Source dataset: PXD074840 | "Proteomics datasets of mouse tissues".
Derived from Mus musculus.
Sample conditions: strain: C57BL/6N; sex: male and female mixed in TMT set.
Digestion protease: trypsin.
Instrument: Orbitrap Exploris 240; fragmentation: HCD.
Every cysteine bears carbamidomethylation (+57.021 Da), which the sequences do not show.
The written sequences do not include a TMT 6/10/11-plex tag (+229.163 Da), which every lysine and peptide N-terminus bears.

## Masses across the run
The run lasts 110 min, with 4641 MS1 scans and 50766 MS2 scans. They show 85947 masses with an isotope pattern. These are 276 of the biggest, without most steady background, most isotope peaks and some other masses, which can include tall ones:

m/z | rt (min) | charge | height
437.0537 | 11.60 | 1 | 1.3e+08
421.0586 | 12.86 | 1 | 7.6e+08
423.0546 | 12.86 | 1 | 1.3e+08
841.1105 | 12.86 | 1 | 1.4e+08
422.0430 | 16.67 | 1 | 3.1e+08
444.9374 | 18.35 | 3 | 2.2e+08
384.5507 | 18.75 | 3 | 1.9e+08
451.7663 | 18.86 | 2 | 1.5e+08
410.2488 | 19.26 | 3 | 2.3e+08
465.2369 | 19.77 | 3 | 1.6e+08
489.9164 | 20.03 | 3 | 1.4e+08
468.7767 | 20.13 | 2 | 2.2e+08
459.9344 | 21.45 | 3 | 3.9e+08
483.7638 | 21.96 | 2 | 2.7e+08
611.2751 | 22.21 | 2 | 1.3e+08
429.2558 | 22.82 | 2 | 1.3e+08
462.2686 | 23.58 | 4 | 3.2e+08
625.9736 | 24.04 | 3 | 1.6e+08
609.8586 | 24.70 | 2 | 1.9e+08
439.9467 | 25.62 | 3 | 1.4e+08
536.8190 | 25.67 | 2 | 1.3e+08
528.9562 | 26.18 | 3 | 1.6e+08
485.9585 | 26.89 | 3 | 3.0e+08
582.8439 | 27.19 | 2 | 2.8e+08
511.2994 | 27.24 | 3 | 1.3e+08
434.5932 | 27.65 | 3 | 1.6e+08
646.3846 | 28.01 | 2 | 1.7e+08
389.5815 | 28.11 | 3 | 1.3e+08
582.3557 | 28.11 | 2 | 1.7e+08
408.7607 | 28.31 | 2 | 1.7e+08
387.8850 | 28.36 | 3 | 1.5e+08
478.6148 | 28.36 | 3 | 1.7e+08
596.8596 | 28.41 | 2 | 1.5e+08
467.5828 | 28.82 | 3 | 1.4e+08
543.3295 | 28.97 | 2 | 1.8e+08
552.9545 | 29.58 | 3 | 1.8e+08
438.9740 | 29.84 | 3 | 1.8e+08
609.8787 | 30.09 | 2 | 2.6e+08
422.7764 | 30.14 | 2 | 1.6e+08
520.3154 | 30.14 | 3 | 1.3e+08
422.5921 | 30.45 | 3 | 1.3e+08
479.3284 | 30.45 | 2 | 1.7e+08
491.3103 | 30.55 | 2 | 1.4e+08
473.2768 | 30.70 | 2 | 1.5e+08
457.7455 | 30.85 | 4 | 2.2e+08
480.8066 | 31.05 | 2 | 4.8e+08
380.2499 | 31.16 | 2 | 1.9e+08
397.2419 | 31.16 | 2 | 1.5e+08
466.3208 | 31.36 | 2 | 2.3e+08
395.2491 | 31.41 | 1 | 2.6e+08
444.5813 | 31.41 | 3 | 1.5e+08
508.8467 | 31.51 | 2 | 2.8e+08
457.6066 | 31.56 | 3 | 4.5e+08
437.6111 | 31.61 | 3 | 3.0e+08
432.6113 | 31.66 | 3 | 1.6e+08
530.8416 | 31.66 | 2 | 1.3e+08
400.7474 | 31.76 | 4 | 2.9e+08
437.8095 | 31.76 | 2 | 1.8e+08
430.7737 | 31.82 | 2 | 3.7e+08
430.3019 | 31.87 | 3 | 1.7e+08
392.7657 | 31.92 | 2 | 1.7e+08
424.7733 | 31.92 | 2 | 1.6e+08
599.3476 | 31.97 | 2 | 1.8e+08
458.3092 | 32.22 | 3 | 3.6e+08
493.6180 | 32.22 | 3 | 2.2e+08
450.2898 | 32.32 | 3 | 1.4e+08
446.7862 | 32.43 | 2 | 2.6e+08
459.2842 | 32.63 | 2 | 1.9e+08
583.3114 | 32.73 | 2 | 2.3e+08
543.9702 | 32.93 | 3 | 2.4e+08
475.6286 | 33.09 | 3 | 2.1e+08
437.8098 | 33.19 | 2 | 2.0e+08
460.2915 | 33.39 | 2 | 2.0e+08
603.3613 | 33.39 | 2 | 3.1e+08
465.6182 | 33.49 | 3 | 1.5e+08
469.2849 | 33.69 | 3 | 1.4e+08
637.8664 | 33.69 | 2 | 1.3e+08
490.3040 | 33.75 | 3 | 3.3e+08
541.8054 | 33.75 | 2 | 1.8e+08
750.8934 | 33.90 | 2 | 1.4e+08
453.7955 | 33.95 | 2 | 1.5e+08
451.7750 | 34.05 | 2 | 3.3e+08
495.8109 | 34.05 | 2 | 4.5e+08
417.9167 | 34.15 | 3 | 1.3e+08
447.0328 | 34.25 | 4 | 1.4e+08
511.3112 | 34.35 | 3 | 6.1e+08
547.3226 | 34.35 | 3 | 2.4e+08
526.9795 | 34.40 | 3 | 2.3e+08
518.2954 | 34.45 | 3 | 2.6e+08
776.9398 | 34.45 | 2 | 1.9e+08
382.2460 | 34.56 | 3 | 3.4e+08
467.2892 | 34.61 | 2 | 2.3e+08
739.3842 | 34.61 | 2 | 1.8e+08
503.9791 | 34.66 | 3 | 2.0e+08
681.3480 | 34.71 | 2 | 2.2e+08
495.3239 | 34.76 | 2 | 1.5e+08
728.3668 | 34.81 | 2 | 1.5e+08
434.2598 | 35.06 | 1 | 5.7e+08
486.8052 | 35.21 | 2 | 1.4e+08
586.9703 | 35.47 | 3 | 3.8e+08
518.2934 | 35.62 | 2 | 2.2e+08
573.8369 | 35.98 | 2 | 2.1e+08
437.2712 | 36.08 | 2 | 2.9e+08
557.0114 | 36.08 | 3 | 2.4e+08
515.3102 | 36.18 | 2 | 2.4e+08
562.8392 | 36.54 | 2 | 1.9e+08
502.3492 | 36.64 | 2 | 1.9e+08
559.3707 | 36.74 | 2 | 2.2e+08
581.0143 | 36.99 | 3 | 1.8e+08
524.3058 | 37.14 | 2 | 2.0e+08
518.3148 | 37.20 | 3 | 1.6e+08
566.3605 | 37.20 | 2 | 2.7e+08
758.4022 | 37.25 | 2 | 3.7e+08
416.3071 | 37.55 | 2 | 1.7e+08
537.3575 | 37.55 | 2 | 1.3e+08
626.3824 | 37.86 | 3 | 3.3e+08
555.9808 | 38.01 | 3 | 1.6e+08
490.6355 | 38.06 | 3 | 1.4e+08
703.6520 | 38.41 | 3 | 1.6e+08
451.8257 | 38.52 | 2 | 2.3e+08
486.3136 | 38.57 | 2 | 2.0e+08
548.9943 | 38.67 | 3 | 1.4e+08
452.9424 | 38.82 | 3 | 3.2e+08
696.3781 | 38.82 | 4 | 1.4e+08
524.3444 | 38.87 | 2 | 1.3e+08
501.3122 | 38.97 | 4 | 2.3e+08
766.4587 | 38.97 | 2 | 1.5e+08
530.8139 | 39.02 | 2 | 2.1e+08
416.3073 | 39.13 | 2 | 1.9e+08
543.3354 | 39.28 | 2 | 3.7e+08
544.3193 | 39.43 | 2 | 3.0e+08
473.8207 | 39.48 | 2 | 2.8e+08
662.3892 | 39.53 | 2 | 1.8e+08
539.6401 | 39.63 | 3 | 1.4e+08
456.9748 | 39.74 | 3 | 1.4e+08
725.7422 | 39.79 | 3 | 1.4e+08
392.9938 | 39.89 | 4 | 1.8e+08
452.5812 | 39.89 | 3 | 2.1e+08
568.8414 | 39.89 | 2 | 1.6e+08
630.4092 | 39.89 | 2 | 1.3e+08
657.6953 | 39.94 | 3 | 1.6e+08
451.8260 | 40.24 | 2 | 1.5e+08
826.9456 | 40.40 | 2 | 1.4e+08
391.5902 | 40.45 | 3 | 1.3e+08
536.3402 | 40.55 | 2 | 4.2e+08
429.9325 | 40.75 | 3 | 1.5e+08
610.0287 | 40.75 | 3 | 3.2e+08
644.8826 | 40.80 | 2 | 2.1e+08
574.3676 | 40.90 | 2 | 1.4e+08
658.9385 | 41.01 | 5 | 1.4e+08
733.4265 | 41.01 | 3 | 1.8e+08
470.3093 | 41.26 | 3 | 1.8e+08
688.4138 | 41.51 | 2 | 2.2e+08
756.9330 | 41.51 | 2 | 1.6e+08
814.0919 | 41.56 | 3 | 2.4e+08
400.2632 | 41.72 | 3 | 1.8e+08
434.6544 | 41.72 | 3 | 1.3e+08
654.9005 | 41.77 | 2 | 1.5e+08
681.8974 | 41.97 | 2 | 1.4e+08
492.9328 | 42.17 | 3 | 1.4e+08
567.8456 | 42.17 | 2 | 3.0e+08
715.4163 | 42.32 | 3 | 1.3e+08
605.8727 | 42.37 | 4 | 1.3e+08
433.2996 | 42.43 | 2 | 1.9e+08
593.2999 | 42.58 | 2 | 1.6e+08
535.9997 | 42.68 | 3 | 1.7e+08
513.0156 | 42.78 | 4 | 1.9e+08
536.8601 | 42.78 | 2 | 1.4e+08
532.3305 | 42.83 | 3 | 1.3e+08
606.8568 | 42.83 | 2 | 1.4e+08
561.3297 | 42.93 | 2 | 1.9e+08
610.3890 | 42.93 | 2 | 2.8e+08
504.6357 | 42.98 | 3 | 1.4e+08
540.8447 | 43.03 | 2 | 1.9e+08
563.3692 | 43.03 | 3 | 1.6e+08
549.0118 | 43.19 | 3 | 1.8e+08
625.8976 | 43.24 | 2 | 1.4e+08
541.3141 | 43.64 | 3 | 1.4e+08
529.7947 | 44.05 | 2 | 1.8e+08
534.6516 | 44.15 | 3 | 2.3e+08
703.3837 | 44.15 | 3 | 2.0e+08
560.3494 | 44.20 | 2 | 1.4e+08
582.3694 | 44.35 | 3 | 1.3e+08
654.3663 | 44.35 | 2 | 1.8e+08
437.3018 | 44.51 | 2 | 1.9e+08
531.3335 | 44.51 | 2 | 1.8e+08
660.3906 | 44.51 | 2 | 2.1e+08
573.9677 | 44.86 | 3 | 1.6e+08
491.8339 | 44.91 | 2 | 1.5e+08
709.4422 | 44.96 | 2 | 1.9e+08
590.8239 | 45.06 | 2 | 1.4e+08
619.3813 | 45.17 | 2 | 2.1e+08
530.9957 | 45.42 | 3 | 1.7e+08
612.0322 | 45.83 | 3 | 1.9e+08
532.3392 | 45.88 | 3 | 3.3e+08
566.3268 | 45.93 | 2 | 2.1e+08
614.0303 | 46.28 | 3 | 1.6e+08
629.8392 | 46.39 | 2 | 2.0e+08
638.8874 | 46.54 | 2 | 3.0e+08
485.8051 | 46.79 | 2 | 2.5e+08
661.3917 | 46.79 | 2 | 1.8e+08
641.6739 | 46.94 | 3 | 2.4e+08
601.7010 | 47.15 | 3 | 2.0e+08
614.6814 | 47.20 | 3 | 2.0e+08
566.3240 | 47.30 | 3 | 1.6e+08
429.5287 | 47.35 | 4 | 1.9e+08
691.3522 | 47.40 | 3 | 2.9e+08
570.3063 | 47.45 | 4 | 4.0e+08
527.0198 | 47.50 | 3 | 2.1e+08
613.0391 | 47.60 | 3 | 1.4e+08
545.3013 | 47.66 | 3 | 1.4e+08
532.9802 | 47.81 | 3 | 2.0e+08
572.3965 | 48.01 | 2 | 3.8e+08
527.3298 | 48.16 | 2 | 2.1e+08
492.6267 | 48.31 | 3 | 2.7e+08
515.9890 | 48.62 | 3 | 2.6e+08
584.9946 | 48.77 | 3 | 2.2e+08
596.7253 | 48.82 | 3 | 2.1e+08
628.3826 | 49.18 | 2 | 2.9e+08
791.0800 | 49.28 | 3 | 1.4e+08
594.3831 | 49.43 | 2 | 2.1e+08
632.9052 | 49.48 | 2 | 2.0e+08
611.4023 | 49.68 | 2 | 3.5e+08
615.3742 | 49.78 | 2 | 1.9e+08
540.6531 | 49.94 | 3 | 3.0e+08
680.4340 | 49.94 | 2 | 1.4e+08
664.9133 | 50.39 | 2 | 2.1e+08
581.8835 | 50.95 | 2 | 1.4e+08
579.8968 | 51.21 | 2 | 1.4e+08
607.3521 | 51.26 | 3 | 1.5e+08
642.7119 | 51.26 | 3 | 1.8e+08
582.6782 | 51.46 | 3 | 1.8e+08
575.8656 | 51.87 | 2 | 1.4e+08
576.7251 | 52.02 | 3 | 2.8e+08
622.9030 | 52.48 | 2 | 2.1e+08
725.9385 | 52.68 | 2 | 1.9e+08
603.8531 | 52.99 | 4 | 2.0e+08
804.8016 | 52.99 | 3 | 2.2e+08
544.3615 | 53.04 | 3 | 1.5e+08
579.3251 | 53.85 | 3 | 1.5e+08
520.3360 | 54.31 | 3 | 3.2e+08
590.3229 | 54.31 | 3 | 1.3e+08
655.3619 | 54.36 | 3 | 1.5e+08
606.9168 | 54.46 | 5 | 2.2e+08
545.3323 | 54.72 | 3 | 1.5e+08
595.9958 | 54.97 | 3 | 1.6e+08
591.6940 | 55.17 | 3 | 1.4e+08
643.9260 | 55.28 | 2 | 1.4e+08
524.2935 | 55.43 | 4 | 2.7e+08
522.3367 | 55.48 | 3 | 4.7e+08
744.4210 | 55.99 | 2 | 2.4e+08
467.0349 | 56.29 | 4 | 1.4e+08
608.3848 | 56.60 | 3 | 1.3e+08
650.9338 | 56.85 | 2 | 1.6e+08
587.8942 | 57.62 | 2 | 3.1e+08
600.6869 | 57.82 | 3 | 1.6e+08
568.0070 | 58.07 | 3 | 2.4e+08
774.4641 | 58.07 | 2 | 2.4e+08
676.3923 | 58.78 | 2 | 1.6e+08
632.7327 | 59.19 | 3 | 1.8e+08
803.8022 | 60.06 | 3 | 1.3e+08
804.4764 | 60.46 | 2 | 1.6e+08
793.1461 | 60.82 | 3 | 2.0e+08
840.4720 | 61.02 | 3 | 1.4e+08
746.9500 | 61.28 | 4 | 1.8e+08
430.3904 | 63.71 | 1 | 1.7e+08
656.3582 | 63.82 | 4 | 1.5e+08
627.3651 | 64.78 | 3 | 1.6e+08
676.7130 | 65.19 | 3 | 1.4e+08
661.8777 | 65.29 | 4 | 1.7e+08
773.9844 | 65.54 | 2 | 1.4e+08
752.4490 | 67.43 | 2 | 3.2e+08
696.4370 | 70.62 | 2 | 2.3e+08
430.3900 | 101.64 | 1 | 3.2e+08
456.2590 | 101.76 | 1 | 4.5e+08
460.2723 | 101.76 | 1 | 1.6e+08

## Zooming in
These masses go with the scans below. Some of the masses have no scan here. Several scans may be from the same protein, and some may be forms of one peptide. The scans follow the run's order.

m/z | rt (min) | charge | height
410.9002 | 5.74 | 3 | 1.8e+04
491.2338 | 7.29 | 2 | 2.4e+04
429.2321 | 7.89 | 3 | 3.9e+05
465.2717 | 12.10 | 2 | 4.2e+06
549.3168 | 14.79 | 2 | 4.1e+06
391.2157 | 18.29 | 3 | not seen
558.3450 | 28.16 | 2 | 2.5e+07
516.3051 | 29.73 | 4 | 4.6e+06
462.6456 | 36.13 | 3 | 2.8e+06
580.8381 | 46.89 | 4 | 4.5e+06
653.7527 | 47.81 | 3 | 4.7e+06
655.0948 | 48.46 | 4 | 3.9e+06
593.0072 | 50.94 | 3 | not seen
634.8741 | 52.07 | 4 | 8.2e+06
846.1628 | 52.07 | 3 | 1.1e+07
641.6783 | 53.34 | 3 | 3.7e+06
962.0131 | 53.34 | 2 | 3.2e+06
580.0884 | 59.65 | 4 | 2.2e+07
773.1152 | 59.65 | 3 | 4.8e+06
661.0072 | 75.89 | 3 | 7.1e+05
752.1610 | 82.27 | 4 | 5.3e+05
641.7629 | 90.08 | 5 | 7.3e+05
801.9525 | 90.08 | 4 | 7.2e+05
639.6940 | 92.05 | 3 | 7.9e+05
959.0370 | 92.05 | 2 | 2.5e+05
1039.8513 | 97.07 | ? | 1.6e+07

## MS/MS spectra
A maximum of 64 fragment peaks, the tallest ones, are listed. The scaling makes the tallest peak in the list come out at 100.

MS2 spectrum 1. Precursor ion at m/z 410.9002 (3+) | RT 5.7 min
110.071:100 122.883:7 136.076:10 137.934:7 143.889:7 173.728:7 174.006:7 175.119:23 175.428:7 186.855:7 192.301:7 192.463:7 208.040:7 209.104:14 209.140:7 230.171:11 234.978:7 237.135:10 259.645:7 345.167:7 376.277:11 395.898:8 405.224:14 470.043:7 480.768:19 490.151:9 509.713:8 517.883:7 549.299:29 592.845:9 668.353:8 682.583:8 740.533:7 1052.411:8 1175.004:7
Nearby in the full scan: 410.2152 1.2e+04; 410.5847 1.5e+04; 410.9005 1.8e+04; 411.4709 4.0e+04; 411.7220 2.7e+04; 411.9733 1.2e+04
Peaks accounted for: none
Best candidate: unknown

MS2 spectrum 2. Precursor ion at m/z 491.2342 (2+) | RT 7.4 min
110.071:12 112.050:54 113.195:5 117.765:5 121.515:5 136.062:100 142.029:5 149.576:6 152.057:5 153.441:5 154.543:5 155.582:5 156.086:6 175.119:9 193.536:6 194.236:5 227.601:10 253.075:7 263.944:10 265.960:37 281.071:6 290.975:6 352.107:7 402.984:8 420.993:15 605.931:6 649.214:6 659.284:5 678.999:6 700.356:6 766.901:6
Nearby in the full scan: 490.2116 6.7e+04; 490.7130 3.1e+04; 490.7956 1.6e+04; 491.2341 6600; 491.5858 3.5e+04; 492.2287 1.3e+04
Peaks accounted for: none
Best candidate: no peptide assigned

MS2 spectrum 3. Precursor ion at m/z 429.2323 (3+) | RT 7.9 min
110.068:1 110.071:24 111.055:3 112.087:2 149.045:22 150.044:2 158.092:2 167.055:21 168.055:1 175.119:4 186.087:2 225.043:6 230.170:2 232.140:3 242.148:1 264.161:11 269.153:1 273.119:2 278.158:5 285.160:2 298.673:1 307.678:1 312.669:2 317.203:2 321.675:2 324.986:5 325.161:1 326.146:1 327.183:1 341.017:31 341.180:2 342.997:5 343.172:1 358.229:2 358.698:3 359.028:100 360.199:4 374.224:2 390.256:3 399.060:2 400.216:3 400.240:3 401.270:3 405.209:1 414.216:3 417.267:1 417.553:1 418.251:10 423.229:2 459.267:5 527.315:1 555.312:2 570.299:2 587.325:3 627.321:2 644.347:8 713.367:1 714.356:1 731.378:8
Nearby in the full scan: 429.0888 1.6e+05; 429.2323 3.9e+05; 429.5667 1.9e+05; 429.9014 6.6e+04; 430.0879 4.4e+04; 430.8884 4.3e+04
Peaks accounted for: imm H = 110.071, b2 = 418.251, y7 = 731.378, y6 = 644.347, b3^2+ = 278.158, y4 = 459.267, y3 = 360.199, y1 = 175.119, b6^2+ = 414.216, y5 = 587.325, a2 = 390.256, y2 = 232.140, b2-H2O = 400.240, b4-H2O^2+ = 312.669, precursor-H2O^3+ = 423.229, y5-NH3 = 570.299, b5-H2O^2+ = 341.180, b1 = 317.203, y1-NH3 = 158.092, y6-NH3 = 627.321, int. SGQ = 273.119, b4^2+ = 321.675, intact tag = 230.170, imm R-NH3 = 112.087, b3 = 555.312, y7-NH3 = 714.356, y3-NH3 = 343.172, int. THS = 326.146, y7-H2O = 713.367, b3-H2O^2+ = 269.153, b6-H2O^2+ = 405.209, a3 = 527.315
Best candidate: STHSGQVQGR (99%)
Source protein: Carboxylic ester hydrolase (Ces2g, E9PV38)

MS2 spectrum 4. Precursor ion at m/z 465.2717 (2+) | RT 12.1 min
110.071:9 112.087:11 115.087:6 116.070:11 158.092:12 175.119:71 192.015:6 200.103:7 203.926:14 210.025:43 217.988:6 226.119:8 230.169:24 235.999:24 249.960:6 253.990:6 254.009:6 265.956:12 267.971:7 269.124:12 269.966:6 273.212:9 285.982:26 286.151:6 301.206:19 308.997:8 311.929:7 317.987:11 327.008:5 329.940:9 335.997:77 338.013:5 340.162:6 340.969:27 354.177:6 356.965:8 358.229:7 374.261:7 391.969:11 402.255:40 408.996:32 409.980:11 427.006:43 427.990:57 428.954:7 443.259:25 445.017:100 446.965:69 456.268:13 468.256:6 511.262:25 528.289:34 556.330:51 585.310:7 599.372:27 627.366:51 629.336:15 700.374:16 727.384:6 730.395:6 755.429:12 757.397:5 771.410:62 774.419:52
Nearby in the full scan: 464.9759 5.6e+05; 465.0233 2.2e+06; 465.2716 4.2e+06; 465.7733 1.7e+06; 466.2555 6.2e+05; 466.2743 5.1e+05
Peaks accounted for: y1 = 175.119, b5 = 627.366, b4 = 556.330, b2 = 402.255, y5 = 528.289, a5 = 599.372, y5-NH3 = 511.262, intact tag = 230.169, b1 = 301.206, y6 = 629.336, precursor-H2O^2+ = 456.268, b6 = 755.429, y1-NH3 = 158.092, imm R-NH3 = 112.087, a1 = 273.212, int. PGA = 226.119, a2 = 374.261, y2-NH3 = 286.151, int. PGAQ = 354.177
Best candidate: ATPGAQR (95%)
Source protein: Dolichyl-diphosphooligosaccharide--protein glycosyltransferase 48 kDa subunit (Ddost, O54734) (or a close relative)

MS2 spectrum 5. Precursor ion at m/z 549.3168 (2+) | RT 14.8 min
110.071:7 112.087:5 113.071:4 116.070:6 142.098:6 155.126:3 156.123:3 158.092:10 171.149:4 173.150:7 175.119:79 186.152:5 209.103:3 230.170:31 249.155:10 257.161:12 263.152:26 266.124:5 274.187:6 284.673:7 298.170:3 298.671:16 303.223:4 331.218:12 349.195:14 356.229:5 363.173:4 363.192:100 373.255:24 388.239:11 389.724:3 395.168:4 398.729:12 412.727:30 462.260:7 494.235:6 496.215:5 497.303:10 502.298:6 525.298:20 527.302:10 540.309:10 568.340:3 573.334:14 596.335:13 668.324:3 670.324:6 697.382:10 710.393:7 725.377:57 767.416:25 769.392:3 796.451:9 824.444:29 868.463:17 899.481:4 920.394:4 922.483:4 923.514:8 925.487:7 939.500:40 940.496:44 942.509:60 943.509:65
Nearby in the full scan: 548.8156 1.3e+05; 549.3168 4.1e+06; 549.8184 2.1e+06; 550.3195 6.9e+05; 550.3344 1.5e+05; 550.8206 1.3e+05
Peaks accounted for: b5^2+ = 363.192, y1 = 175.119, b5 = 725.377, intact tag = 230.170, b6^2+ = 412.727, b6 = 824.444, y7 = 767.416, y3 = 373.255, b3 = 525.298, b4^2+ = 298.671, y5 = 573.334, b4 = 596.335, b1 = 331.218, y2-NH3 = 257.161, b2 = 388.239, precursor-H2O^2+ = 540.309, a5 = 697.382, a3 = 497.303, y1-NH3 = 158.092, a6 = 796.451, b7 = 923.514, imm H = 110.071, y6 = 710.393, b7^2+ = 462.260, y2 = 274.187, y4 = 502.298, imm R-NH3 = 112.087, int. GHA = 266.124, y3-NH3 = 356.229, a1 = 303.223, int. GHAE = 395.168, a4 = 568.340, int. HA = 209.103
Best candidate: TGHAEVVR (99%)
Source protein: Mitochondrial peptide methionine sulfoxide reductase (Msra, Q9D6Y7)

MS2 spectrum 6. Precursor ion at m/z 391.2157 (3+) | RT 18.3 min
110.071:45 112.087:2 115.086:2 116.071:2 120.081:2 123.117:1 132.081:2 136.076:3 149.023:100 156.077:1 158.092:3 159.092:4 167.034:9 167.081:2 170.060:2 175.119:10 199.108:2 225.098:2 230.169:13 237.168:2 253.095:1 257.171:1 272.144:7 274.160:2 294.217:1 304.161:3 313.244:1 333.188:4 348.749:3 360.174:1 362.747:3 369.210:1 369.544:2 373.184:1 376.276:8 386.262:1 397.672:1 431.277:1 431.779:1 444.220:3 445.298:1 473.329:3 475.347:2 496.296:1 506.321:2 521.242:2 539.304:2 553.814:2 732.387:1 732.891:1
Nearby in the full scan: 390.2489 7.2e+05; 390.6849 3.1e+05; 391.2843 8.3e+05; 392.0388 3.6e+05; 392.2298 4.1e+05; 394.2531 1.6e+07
Peaks accounted for: none
Best candidate: not identified

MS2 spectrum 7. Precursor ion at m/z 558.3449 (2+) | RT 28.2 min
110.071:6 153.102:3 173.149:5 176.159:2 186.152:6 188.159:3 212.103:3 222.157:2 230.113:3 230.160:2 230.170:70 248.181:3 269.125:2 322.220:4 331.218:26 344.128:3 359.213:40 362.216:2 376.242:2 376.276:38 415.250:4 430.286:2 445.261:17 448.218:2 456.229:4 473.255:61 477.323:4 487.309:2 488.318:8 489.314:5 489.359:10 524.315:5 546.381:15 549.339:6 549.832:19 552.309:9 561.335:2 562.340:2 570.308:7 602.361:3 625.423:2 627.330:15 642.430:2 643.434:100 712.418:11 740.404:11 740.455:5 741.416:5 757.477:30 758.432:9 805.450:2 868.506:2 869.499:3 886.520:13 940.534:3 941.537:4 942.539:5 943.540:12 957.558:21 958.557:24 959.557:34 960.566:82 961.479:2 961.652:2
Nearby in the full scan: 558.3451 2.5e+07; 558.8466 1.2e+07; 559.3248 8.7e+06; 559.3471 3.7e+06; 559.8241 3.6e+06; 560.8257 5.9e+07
Peaks accounted for: intact tag = 230.170, b1 = 359.213, y1 = 376.276, y6 = 757.477, a1 = 331.218, precursor-NH3^2+ = 549.832, b6 = 740.404, a6 = 712.418, precursor-H2O^2+ = 549.339, y6-NH3 = 740.455
Best candidate: EGAVGPK (30%)
Source protein: Netrin-G2 (Ntng2, Q8R4F1), if the peptide is right

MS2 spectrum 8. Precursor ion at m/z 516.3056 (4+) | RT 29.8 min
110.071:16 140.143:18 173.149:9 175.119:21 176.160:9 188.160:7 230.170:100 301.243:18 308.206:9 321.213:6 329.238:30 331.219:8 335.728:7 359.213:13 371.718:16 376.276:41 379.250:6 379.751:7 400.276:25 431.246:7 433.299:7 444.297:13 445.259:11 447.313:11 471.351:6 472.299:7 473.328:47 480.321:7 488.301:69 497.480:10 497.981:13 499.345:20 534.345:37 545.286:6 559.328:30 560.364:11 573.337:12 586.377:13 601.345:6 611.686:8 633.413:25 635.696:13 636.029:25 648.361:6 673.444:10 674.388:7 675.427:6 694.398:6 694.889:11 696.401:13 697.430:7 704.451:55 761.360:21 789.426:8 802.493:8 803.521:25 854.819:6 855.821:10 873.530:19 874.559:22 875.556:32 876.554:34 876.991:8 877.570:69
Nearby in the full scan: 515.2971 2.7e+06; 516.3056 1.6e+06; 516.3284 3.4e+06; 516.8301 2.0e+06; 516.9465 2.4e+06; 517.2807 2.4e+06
Peaks accounted for: none
Best candidate: no reliable match

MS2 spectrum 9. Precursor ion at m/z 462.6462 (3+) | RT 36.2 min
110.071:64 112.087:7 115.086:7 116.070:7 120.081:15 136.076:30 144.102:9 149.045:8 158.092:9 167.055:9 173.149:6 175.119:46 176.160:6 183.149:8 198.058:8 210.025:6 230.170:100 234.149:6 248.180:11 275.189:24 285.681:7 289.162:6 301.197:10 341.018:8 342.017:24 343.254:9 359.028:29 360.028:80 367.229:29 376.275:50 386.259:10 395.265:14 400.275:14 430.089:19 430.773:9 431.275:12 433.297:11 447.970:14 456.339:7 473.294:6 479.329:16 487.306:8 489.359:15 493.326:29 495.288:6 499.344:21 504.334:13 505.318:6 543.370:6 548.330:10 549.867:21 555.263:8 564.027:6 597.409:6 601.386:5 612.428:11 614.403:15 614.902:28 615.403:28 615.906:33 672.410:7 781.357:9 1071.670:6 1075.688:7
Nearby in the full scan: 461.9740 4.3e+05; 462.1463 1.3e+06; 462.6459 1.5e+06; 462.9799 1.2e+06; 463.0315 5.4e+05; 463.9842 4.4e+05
Peaks accounted for: intact tag = 230.170, y1 = 175.119, b5^2+ = 493.326, b6^2+ = 549.867, b3^2+ = 395.265, b3-H2O^2+ = 386.259, y1-NH3 = 158.092, imm R-NH3 = 112.087, y5 = 597.409
Best candidate: TKTPVLIR (90%)
Source protein: Isoleucine--tRNA ligase, mitochondrial (Iars2, Q8BIJ6)

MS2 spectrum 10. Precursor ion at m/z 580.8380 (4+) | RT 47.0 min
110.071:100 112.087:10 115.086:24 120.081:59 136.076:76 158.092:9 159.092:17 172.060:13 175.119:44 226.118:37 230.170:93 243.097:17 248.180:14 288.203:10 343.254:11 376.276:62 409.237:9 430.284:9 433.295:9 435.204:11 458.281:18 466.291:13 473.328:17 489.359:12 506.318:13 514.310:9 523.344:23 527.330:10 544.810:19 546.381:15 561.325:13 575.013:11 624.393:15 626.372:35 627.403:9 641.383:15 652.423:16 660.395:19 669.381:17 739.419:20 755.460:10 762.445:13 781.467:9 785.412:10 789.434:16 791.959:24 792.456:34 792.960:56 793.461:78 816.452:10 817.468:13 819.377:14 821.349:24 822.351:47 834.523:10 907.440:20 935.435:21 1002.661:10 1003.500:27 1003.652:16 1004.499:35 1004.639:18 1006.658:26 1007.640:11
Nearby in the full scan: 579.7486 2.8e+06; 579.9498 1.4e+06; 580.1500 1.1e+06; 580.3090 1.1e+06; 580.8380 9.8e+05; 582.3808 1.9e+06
Peaks accounted for: imm H = 110.071, intact tag = 230.170, y1 = 376.276, imm F = 120.081, b4 = 660.395, b3 = 561.325, y10^2+ = 762.445, b2 = 430.284
Best candidate: TVMVHGFTLGEKGEK (90%)
Source protein: Isoleucine--tRNA ligase, mitochondrial (Iars2, Q8BIJ6)

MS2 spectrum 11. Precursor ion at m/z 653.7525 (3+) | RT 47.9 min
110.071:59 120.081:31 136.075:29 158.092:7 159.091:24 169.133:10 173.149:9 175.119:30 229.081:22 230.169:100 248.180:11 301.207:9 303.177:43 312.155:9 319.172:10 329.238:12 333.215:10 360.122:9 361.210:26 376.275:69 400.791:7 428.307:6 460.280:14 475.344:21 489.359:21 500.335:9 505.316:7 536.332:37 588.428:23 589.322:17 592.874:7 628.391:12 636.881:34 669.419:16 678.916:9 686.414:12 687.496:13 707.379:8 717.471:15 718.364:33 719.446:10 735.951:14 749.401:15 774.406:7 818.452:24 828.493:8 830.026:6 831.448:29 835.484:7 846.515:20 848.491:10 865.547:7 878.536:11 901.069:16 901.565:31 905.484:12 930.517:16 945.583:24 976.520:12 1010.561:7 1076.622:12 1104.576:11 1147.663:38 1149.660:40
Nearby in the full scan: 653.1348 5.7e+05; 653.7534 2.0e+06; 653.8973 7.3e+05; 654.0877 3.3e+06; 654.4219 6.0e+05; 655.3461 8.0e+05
Peaks accounted for: intact tag = 230.169, y1 = 376.275, b8^2+ = 636.881, y3 = 588.428, y2 = 489.359, b10^2+ = 735.951, y4 = 687.496, b9^2+ = 686.414, b1 = 301.207, b5^2+ = 500.335, y11^2+ = 830.026
Best candidate: AVLKEGTDVVIK (99%)
Source protein: Isoleucine--tRNA ligase, mitochondrial (Iars2, Q8BIJ6)

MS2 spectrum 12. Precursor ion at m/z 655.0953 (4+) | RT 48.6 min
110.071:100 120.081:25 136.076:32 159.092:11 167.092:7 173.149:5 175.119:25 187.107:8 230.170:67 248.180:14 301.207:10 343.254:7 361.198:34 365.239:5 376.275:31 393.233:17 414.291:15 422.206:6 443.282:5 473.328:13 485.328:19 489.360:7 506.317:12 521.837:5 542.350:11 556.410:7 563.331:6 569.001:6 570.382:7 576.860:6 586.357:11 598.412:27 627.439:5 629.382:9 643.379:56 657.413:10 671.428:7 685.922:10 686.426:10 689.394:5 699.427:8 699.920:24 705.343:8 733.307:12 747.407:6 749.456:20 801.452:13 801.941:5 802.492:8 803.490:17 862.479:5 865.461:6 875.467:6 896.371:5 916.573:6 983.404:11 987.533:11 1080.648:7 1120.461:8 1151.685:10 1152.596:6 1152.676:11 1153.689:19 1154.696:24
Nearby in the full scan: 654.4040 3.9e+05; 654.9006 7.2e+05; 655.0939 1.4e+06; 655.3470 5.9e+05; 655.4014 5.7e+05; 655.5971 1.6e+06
Peaks accounted for: imm H = 110.071, intact tag = 230.170, b7^2+ = 643.379, y2 = 361.198, imm Y = 136.076, y1 = 175.119, b6-H2O isotope = 1154.696, b8^2+ = 699.920, b9^2+ = 749.456, b6-H2O = 1153.689, y5 = 733.307, y7 = 983.404, imm W = 159.092, b6^2+ = 586.357, y8 = 1120.461, b5^2+ = 521.837, y6 = 896.371, b2 = 443.282
Best candidate: NVLKEENIVHSYPCDWR (99%)
Source protein: Isoleucine--tRNA ligase, mitochondrial (Iars2, Q8BIJ6)

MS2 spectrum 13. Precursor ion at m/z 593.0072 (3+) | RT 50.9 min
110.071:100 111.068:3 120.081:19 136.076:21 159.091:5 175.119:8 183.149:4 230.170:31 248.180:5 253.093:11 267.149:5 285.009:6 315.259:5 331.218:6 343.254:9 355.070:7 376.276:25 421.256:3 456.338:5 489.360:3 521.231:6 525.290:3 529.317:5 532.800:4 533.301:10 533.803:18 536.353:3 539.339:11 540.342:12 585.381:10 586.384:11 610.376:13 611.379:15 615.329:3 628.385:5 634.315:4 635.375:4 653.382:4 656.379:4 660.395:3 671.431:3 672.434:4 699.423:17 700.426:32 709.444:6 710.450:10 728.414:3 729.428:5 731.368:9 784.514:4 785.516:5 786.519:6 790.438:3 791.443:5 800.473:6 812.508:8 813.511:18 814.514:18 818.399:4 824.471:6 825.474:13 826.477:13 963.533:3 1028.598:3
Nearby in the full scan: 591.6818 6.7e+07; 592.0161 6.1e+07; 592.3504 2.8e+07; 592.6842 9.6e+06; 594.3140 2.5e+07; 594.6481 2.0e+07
Peaks accounted for: none
Best candidate: unassigned
A peptide near this m/z would explain some peaks: IIENLHDVAYK (3+, m/z 591.68): y1 = 376.276, b2 = 456.338, y2 = 539.339, b3 = 585.381, y3 = 610.376, b4 = 699.423, y4 = 709.444, b5 = 812.508, y5 = 824.471

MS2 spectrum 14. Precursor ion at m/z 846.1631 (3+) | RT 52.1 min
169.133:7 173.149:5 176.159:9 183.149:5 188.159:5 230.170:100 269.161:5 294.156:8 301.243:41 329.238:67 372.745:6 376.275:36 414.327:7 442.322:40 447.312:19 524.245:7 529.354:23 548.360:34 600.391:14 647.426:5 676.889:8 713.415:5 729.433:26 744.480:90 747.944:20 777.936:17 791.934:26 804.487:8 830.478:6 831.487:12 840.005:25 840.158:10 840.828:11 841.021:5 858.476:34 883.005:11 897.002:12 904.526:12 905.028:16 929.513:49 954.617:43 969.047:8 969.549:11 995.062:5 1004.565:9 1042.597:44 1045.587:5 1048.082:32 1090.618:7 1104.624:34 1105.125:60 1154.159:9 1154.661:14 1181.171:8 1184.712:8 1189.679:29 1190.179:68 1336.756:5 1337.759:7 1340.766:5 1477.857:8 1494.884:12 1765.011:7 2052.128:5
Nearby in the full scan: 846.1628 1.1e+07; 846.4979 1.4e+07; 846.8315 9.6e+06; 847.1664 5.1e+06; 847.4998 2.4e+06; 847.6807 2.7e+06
Peaks accounted for: intact tag = 230.170, y5 = 744.480, b1 = 329.238, y19^2+ isotope = 1105.125, b7 = 929.513, b8 = 1042.597, y7 = 954.617, a1 = 301.243, b2 = 442.322, y1 = 376.275, y3 = 548.360, y19^2+ = 1104.624, b6 = 858.476, y18^2+ = 1048.082, b5 = 729.433, b13^2+ = 791.934, y14^2+ = 840.005, b3 = 529.354, y12^2+ = 747.944, y2 = 447.312, y15^2+ isotope = 905.028, b4 = 600.391, b15^2+ = 897.002, y14-NH3^2+ = 831.487, y12 = 1494.884, y15^2+ = 904.526, y16^2+ isotope = 969.549, precursor-H2O^3+ = 840.158, y17^2+ = 1004.565, y16^2+ = 969.047, y9 = 1184.712, b11^2+ = 676.889, y13^2+ = 804.487, y12-NH3 = 1477.857, a2 = 414.327, y5^2+ = 372.745, a6 = 830.478, b17^2+ = 995.062, b18^2+ = 1045.587, y4 = 647.426
Best candidate: VISAEEALPGRTEPIPVTAK (99%)
Source protein: Mitochondrial peptide methionine sulfoxide reductase (Msra, Q9D6Y7)

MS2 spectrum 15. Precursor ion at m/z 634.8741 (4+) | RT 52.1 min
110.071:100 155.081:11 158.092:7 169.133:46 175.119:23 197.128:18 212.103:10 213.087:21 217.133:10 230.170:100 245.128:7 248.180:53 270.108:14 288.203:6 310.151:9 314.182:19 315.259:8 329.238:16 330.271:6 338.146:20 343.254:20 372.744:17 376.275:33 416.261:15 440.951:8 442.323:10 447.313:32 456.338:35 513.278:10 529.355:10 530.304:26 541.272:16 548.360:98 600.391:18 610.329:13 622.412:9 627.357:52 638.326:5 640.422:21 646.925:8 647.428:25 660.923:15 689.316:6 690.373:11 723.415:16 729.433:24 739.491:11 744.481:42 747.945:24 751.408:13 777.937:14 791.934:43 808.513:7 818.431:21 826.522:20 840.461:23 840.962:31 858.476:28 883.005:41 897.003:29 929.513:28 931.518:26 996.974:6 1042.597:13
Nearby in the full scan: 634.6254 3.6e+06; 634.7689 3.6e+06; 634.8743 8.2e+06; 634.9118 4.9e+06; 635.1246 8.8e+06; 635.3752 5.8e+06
Same neutral mass as scan 14, in a different charge state and at about the same time. Recurring here: that scan's b15^2+, y1, y2, y3, y4, y5, y5^2+ and y12^2+.
Peaks accounted for: intact tag = 230.170, y3 = 548.360, b13^2+ = 791.934, y5 = 744.481, y1 = 376.275, y2 = 447.313, b14^2+ isotope = 840.962, b15^2+ = 897.003, b6 = 858.476, b7 = 929.513, y4 = 647.428, y12^2+ = 747.945, b5 = 729.433, b14^2+ = 840.461, b4 = 600.391, y5^2+ = 372.744, int. PGRTE = 541.272, b1 = 329.238, b8 = 1042.597, b3 = 529.355, b2 = 442.323, int. PGRTEP = 638.326
Best candidate: VISAEEALPGRTEPIPVTAK (99%)
Source protein: Mitochondrial peptide methionine sulfoxide reductase (Msra, Q9D6Y7)

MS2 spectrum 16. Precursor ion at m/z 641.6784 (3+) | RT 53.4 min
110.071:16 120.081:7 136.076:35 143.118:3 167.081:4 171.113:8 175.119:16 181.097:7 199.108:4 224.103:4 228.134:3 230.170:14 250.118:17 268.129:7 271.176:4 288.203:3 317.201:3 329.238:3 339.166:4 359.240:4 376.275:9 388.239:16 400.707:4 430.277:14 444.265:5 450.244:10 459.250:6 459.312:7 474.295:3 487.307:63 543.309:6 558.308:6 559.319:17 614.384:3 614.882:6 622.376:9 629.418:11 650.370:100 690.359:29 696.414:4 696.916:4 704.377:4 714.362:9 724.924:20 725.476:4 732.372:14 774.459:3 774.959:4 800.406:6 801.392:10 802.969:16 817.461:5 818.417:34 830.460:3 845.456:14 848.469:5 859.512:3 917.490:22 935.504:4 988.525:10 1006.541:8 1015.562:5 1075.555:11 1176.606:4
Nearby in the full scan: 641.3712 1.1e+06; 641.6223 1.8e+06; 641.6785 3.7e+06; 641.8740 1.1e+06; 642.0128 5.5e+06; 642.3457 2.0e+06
Peaks accounted for: b4 = 650.370, b3 = 487.307, imm Y = 136.076, y7 = 818.417, y6 = 690.359, y8 = 917.490, y5 = 559.319, b2 = 388.239, y1 = 175.119, intact tag = 230.170, y4 = 430.277, y10 = 1075.555, y8-H2O^2+ = 450.244, y7-NH3 = 801.392, y9 = 988.525, a4 = 622.376, int. AV = 171.113, b8 = 1006.541, a3 = 459.312, int. PT-H2O = 181.097, y8^2+ = 459.250, y7-H2O = 800.406, b6 = 848.469, y7-H2O^2+ = 400.707, y2-NH3 = 271.176, int. PT = 199.108, b7 = 935.504, y3 = 359.240, y11 = 1176.606, b1 = 317.201, int. AV-CO = 143.118, y2 = 288.203, int. VQ = 228.134, b6-H2O = 830.460
Best candidate: SAVYPTSAVQMEAALR (99%)
Source protein: Mitochondrial peptide methionine sulfoxide reductase (Msra, Q9D6Y7)

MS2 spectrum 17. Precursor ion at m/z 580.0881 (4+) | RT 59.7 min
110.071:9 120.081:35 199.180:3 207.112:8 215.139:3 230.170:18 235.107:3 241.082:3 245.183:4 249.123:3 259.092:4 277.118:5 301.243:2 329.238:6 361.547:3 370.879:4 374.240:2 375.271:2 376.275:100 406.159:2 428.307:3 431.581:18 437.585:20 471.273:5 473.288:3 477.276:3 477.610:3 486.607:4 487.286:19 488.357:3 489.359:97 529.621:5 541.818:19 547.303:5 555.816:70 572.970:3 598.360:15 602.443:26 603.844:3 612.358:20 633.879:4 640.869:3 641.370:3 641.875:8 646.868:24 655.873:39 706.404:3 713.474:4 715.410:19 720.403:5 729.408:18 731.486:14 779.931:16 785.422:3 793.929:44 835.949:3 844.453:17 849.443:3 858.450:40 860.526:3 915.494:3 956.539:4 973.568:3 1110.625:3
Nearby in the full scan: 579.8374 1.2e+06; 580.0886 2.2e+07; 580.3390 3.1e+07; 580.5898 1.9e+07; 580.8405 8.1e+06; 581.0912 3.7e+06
Peaks accounted for: y1 = 376.275, y2 = 489.359, b7^2+ = 555.816, b11^2+ = 793.929, b12^2+ = 858.450, b9^2+ = 655.873, imm F = 120.081, y3 = 602.443, b9-H2O^2+ = 646.868, b8^2+ = 612.358, b9^3+ = 437.585, b6^2+ = 487.286, intact tag = 230.170, b10^2+ = 729.408, y4 = 731.486, imm H = 110.071, int. SF-CO = 207.112, b1 = 329.238, b10-H2O^2+ = 720.403, b11^3+ = 529.621, b7-NH3^2+ = 547.303, int. FE = 277.118, y4-H2O = 713.474, y2^2+ = 245.183, b7^3+ = 370.879, b10^3+ = 486.607, int. EE = 259.092, b6-NH3 = 956.539, int. FE-CO = 249.123, b11-NH3^2+ = 785.422, b7 = 1110.625, b2 = 428.307, y5 = 860.526, b8-NH3^2+ = 603.844, int. SF = 235.107, b6 = 973.568, int. EE-H2O = 241.082, b12-H2O^2+ = 849.443, b4^2+ = 374.240, a1 = 301.243, int. FEE = 406.159
Best candidate: VVYRPEHISFEELLK (99%)
Source protein: Mitochondrial peptide methionine sulfoxide reductase (Msra, Q9D6Y7)

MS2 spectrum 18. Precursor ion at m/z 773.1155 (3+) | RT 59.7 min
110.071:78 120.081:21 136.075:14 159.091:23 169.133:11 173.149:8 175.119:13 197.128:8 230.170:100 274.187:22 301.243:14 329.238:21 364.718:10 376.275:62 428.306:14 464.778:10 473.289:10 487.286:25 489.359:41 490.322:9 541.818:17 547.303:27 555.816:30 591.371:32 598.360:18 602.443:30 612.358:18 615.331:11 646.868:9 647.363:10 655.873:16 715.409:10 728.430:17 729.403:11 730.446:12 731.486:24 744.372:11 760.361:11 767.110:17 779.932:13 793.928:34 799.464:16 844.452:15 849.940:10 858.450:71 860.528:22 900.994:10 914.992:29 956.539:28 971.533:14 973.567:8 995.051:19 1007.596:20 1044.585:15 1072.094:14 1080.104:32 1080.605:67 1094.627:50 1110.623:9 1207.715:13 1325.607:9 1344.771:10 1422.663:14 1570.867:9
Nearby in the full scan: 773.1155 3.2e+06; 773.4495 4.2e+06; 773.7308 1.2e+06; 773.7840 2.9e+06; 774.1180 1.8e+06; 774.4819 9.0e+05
The same neutral mass as scan 17, in a different charge state and at about the same time. The peaks in common include that scan's b10^2+, b11^2+, b12^2+, y1, y2, y3, y4 and y5.
Peaks accounted for: intact tag = 230.170, imm H = 110.071, b12^2+ = 858.450, y1 = 376.275, y7 = 1094.627, y2 = 489.359, b11^2+ = 793.928, b3 = 591.371, y3 = 602.443, b7^2+ = 555.816, b13^2+ = 914.992, b6-NH3 = 956.539, b7-NH3^2+ = 547.303, b6^2+ = 487.286, y4 = 731.486, y5 = 860.528, b1 = 329.238, imm F = 120.081, y6 = 1007.596, y14^2+ = 995.051, b8^2+ = 612.358, precursor-H2O^3+ = 767.110, b9^2+ = 655.873, a1 = 301.243, b2 = 428.306, imm Y = 136.075, b14^2+ = 971.533, y8 = 1207.715, b4-NH3 = 730.446, b10^2+ = 729.403, b9-NH3^2+ = 647.363, b12-NH3^2+ = 849.940, y9 = 1344.771, b7 = 1110.623, b9-H2O^2+ = 646.868, y11 = 1570.867, b6 = 973.567
Best candidate: VVYRPEHISFEELLK (99%)
Source protein: Mitochondrial peptide methionine sulfoxide reductase (Msra, Q9D6Y7)

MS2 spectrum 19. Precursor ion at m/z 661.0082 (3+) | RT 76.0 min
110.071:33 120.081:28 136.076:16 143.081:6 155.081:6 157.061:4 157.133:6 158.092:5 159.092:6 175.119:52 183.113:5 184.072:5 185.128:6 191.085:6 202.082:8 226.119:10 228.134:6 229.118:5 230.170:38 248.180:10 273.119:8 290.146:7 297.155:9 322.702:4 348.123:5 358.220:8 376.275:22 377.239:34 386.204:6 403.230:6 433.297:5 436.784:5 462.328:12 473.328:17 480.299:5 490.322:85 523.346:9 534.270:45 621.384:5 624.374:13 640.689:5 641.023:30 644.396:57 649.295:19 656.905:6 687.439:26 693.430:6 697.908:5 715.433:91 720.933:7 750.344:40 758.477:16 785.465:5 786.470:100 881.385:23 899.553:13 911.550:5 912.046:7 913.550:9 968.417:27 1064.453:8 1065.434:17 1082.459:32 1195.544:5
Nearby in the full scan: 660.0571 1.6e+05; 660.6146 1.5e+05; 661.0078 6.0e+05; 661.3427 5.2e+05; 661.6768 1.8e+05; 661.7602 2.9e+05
Peaks accounted for: b6 = 786.470, b5 = 715.433, b2 = 490.322, b4 = 644.396, y1 = 175.119, y4 = 534.270, y6 = 750.344, intact tag = 230.170, b1 = 377.239, y9 = 1082.459, imm F = 120.081, y8 = 968.417, a5 = 687.439, y7 = 881.385, y5 = 649.295, y9-NH3 = 1065.434, a6 = 758.477, b7 = 899.553, a2 = 462.328, int. PGA = 226.119, int. PGAA = 297.155, int. NS = 202.082, y9-H2O = 1064.453, y2-NH3 = 273.119, y2 = 290.146, int. LN = 228.134, int. AL = 185.128, int. PG = 155.081, int. AA = 143.081, int. AL-CO = 157.133, y3 = 403.230, y3-NH3 = 386.204, int. MTD = 348.123, y1-NH3 = 158.092, int. NS-H2O = 184.072, int. LD = 229.118, y10 = 1195.544
Best candidate: FIPGAALNSMTDMLDR (99%)
Source protein: Isoleucine--tRNA ligase, mitochondrial (Iars2, Q8BIJ6)

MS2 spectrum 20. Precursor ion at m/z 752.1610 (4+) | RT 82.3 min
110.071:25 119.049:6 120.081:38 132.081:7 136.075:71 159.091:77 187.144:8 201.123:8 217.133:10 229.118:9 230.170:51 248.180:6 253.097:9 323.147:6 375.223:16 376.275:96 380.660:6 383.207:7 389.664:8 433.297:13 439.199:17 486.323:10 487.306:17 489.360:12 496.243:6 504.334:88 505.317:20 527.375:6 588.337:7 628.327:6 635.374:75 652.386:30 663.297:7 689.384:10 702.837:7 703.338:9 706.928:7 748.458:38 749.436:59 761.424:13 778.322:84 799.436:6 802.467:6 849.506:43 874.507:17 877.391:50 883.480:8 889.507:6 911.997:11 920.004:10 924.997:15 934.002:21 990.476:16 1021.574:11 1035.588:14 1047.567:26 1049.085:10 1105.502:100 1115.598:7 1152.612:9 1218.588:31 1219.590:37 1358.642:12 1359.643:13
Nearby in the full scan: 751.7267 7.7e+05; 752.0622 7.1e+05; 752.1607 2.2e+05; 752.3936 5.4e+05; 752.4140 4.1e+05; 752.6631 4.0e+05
Peaks accounted for: y1 = 376.275, imm Y = 136.075, y4 = 749.436, intact tag = 230.170, imm F = 120.081, y3 = 652.386, b17^2+ = 1047.567, b15^2+ = 934.002, y2 = 505.317, y2-H2O = 487.306, y4^2+ = 375.223, b15-H2O^2+ = 924.997, b5 = 689.384, b14^2+ = 883.480, b4 = 588.337, b6 = 802.467, b7 = 889.507, b12^2+ = 799.436
Best candidate: GLGMTLSYLFREPATINYPFEK (99%)
Source protein: NADH dehydrogenase [ubiquinone] iron-sulfur protein 8, mitochondrial (Ndufs8, Q8K3J1)
Probable co-eluting peptide: DCGTDVLDLWTLMQK (3+, m/z 751.73): y2 = 504.334, y3 = 635.374, b4 = 663.297, y4 = 748.458, b5 = 778.322, y5 = 849.506, b6 = 877.391, b7 = 990.476, y6 = 1035.588, b8 = 1105.502, b9 = 1218.588

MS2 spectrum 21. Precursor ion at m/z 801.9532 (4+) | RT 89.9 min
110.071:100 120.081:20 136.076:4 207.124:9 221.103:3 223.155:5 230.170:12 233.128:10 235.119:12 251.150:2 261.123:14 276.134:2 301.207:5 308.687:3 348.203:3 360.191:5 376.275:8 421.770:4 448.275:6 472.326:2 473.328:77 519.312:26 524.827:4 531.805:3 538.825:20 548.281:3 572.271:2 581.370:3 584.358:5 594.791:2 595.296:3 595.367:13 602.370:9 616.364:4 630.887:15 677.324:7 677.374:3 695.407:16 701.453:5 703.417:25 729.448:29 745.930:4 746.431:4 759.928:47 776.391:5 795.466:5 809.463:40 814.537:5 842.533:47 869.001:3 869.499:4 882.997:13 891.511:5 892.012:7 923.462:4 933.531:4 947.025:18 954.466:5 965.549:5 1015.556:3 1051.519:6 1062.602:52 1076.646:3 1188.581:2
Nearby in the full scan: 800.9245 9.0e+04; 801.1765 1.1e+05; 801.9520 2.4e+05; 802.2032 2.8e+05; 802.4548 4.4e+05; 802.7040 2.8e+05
Peaks accounted for: imm H = 110.071, y2 = 473.328, y7 = 1062.602, b12^2+ = 759.928, b6 = 842.533, b13^2+ = 809.463, b5 = 729.448, b3 = 519.312, y4 = 703.417, b8^2+ = 538.825, imm F = 120.081, b15^2+ = 947.025, b11^2+ = 695.407, b10^2+ = 630.887, int. PY = 261.123, b14^2+ = 882.997, b9^2+ = 595.367, int. PH = 235.119, intact tag = 230.170, int. PY-CO = 233.128, int. PH-CO = 207.124, y3 = 602.370, y1 = 376.275, int. PHLAEE = 677.324, b2 = 448.275, a6 = 814.537, y6 = 965.549, int. PYV = 360.191, int. HL-CO = 223.155, y3-H2O = 584.358, a5 = 701.453, b1 = 301.207, imm Y = 136.076, b4 = 616.364, b16^2+ = 1015.556, int. LPH = 348.203, y7^2+ = 531.805, b8 = 1076.646, b16^3+ = 677.374, int. PHLAE = 548.281, int. HL = 251.150, int. FQ = 276.134
Best candidate: AFAPILPHLAEEVFQHIPYVTEPK (99%)
Source protein: Isoleucine--tRNA ligase, mitochondrial (Iars2, Q8BIJ6)

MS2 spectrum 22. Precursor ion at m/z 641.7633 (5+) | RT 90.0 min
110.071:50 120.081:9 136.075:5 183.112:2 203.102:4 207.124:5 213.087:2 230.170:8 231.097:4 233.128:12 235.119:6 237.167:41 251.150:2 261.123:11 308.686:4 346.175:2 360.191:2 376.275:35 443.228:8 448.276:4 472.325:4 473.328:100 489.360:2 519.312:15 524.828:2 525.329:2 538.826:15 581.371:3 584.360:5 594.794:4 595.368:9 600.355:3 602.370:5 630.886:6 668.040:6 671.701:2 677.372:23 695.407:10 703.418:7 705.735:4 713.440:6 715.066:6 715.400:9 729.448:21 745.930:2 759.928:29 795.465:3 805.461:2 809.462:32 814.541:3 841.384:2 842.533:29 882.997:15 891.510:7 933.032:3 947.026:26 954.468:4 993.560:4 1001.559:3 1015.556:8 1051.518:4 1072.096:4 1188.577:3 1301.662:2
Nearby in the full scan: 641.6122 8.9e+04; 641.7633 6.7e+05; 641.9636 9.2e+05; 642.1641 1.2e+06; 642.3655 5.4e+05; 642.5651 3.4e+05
Same neutral mass as scan 21, in a different charge state and at about the same time. Shared peaks include scan 21's b14^2+, b15^2+, b16^2+, b16^3+, y1, y2, y3 and y4.
Peaks accounted for: y2 = 473.328, imm H = 110.071, y2^2+ = 237.167, y1 = 376.275, b13^2+ = 809.462, b12^2+ = 759.928, b6 = 842.533, b15^2+ = 947.026, b16^3+ = 677.372, b5 = 729.448, b8^2+ = 538.826, b14^2+ = 882.997, b3 = 519.312, int. PY-CO = 233.128, int. PY = 261.123, b11^2+ = 695.407, imm F = 120.081, b17^3+ isotope = 715.400, b9^2+ = 595.368, intact tag = 230.170, b16^2+ = 1015.556, y4 = 703.418, int. PH = 235.119, b10^2+ = 630.886, b17^3+ = 715.066, imm Y = 136.075, y3-H2O = 584.360, int. PH-CO = 207.124, y3 = 602.370, b2 = 448.276, int. TE = 231.097, int. TE-CO = 203.102, b17^2+ = 1072.096, a6 = 814.541, int. TE-H2O = 213.087, int. PYV = 360.191, int. HL = 251.150
Best candidate: AFAPILPHLAEEVFQHIPYVTEPK (99%)
Source protein: Isoleucine--tRNA ligase, mitochondrial (Iars2, Q8BIJ6)

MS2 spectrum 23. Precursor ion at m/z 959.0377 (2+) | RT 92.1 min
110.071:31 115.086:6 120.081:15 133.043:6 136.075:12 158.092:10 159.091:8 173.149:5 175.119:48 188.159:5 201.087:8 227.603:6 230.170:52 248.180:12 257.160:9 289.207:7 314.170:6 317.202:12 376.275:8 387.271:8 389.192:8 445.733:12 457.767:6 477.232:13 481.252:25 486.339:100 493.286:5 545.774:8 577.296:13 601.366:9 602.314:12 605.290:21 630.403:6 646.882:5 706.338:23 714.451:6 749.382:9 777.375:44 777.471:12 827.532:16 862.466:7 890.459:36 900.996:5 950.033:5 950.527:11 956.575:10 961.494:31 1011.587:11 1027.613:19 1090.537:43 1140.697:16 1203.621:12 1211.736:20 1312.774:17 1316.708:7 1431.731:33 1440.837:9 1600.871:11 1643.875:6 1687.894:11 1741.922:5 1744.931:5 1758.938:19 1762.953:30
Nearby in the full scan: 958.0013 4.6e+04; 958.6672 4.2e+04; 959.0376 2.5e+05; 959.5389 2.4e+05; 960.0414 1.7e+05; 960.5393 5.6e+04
Peaks accounted for: y4 = 486.339, intact tag = 230.170, y1 = 175.119, b5 = 777.375, b8 = 1090.537, b6 = 890.459, b11 = 1431.731, b7 = 961.494, b4 = 706.338, b3 = 605.290, y11 = 1211.736, y9 = 1027.613, y12 = 1312.774, y10 = 1140.697, y7 = 827.532, b2 = 477.232, a3 = 577.296, b1 = 317.202, b9 = 1203.621, y14 = 1600.871, precursor-NH3^2+ = 950.527, y1-NH3 = 158.092, y8 = 956.575, a5 = 749.382, y13 = 1440.837, y2-NH3 = 257.160, y5 = 601.366, int. AE = 201.087, y3 = 387.271, b10 = 1316.708, a6 = 862.466, a1 = 289.207, y6 = 714.451, int. LAE = 314.170, b13 = 1643.875, imm C(cam) = 133.043, precursor-H2O^2+ = 950.033
Best candidate: SCQTALAEILDVLVR (99%)
Source protein: Isoleucine--tRNA ligase, mitochondrial (Iars2, Q8BIJ6)

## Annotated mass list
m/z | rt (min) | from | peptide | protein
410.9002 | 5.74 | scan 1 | unlabelled | -
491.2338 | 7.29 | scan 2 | unlabelled | -
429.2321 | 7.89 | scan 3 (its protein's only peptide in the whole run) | STHSGQVQGR | Ces2g (rests on one peptide)
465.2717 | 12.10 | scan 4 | ATPGAQR | Ddost (or a close relative)
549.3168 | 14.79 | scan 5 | TGHAEVVR | Msra
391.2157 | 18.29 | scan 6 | unlabelled | -
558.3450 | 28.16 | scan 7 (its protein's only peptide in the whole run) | EGAVGPK (only a guess) | Ntng2, if the peptide is right (rests on one peptide)
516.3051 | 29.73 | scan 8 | unlabelled | -
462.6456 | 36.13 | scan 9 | TKTPVLIR | Iars2
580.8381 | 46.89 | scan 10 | TVMVHGFTLGEKGEK | Iars2
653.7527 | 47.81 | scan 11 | AVLKEGTDVVIK | Iars2
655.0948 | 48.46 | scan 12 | NVLKEENIVHSYPCDWR | Iars2
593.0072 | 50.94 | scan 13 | unlabelled | -
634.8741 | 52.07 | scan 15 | VISAEEALPGRTEPIPVTAK | Msra
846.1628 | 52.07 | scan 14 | VISAEEALPGRTEPIPVTAK | Msra
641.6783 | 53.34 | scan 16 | SAVYPTSAVQMEAALR | Msra
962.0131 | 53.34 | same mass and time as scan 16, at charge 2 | SAVYPTSAVQMEAALR | Msra
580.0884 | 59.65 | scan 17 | VVYRPEHISFEELLK | Msra
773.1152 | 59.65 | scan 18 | VVYRPEHISFEELLK | Msra
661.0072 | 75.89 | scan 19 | FIPGAALNSMTDMLDR | Iars2
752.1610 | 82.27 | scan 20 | GLGMTLSYLFREPATINYPFEK | Ndufs8
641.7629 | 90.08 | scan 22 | AFAPILPHLAEEVFQHIPYVTEPK | Iars2
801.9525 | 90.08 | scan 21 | AFAPILPHLAEEVFQHIPYVTEPK | Iars2
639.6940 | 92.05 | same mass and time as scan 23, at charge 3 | SCQTALAEILDVLVR | Iars2
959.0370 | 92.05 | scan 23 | SCQTALAEILDVLVR | Iars2
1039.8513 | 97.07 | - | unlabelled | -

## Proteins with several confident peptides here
- Scans 5, 14, 15, 16, 17 and 18: 4 peptides of Mitochondrial peptide methionine sulfoxide reductase (Msra, Q9D6Y7). These scans cover residues 28-47, 111-133 and 157-172 of its 233 residues.
- Scans 9, 10, 11, 12, 19, 21, 22 and 23: 7 peptides of Isoleucine--tRNA ligase, mitochondrial (Iars2, Q8BIJ6). These scans cover residues 434-445, 452-476, 501-516, 650-664 and 818-856 of its 1012 residues.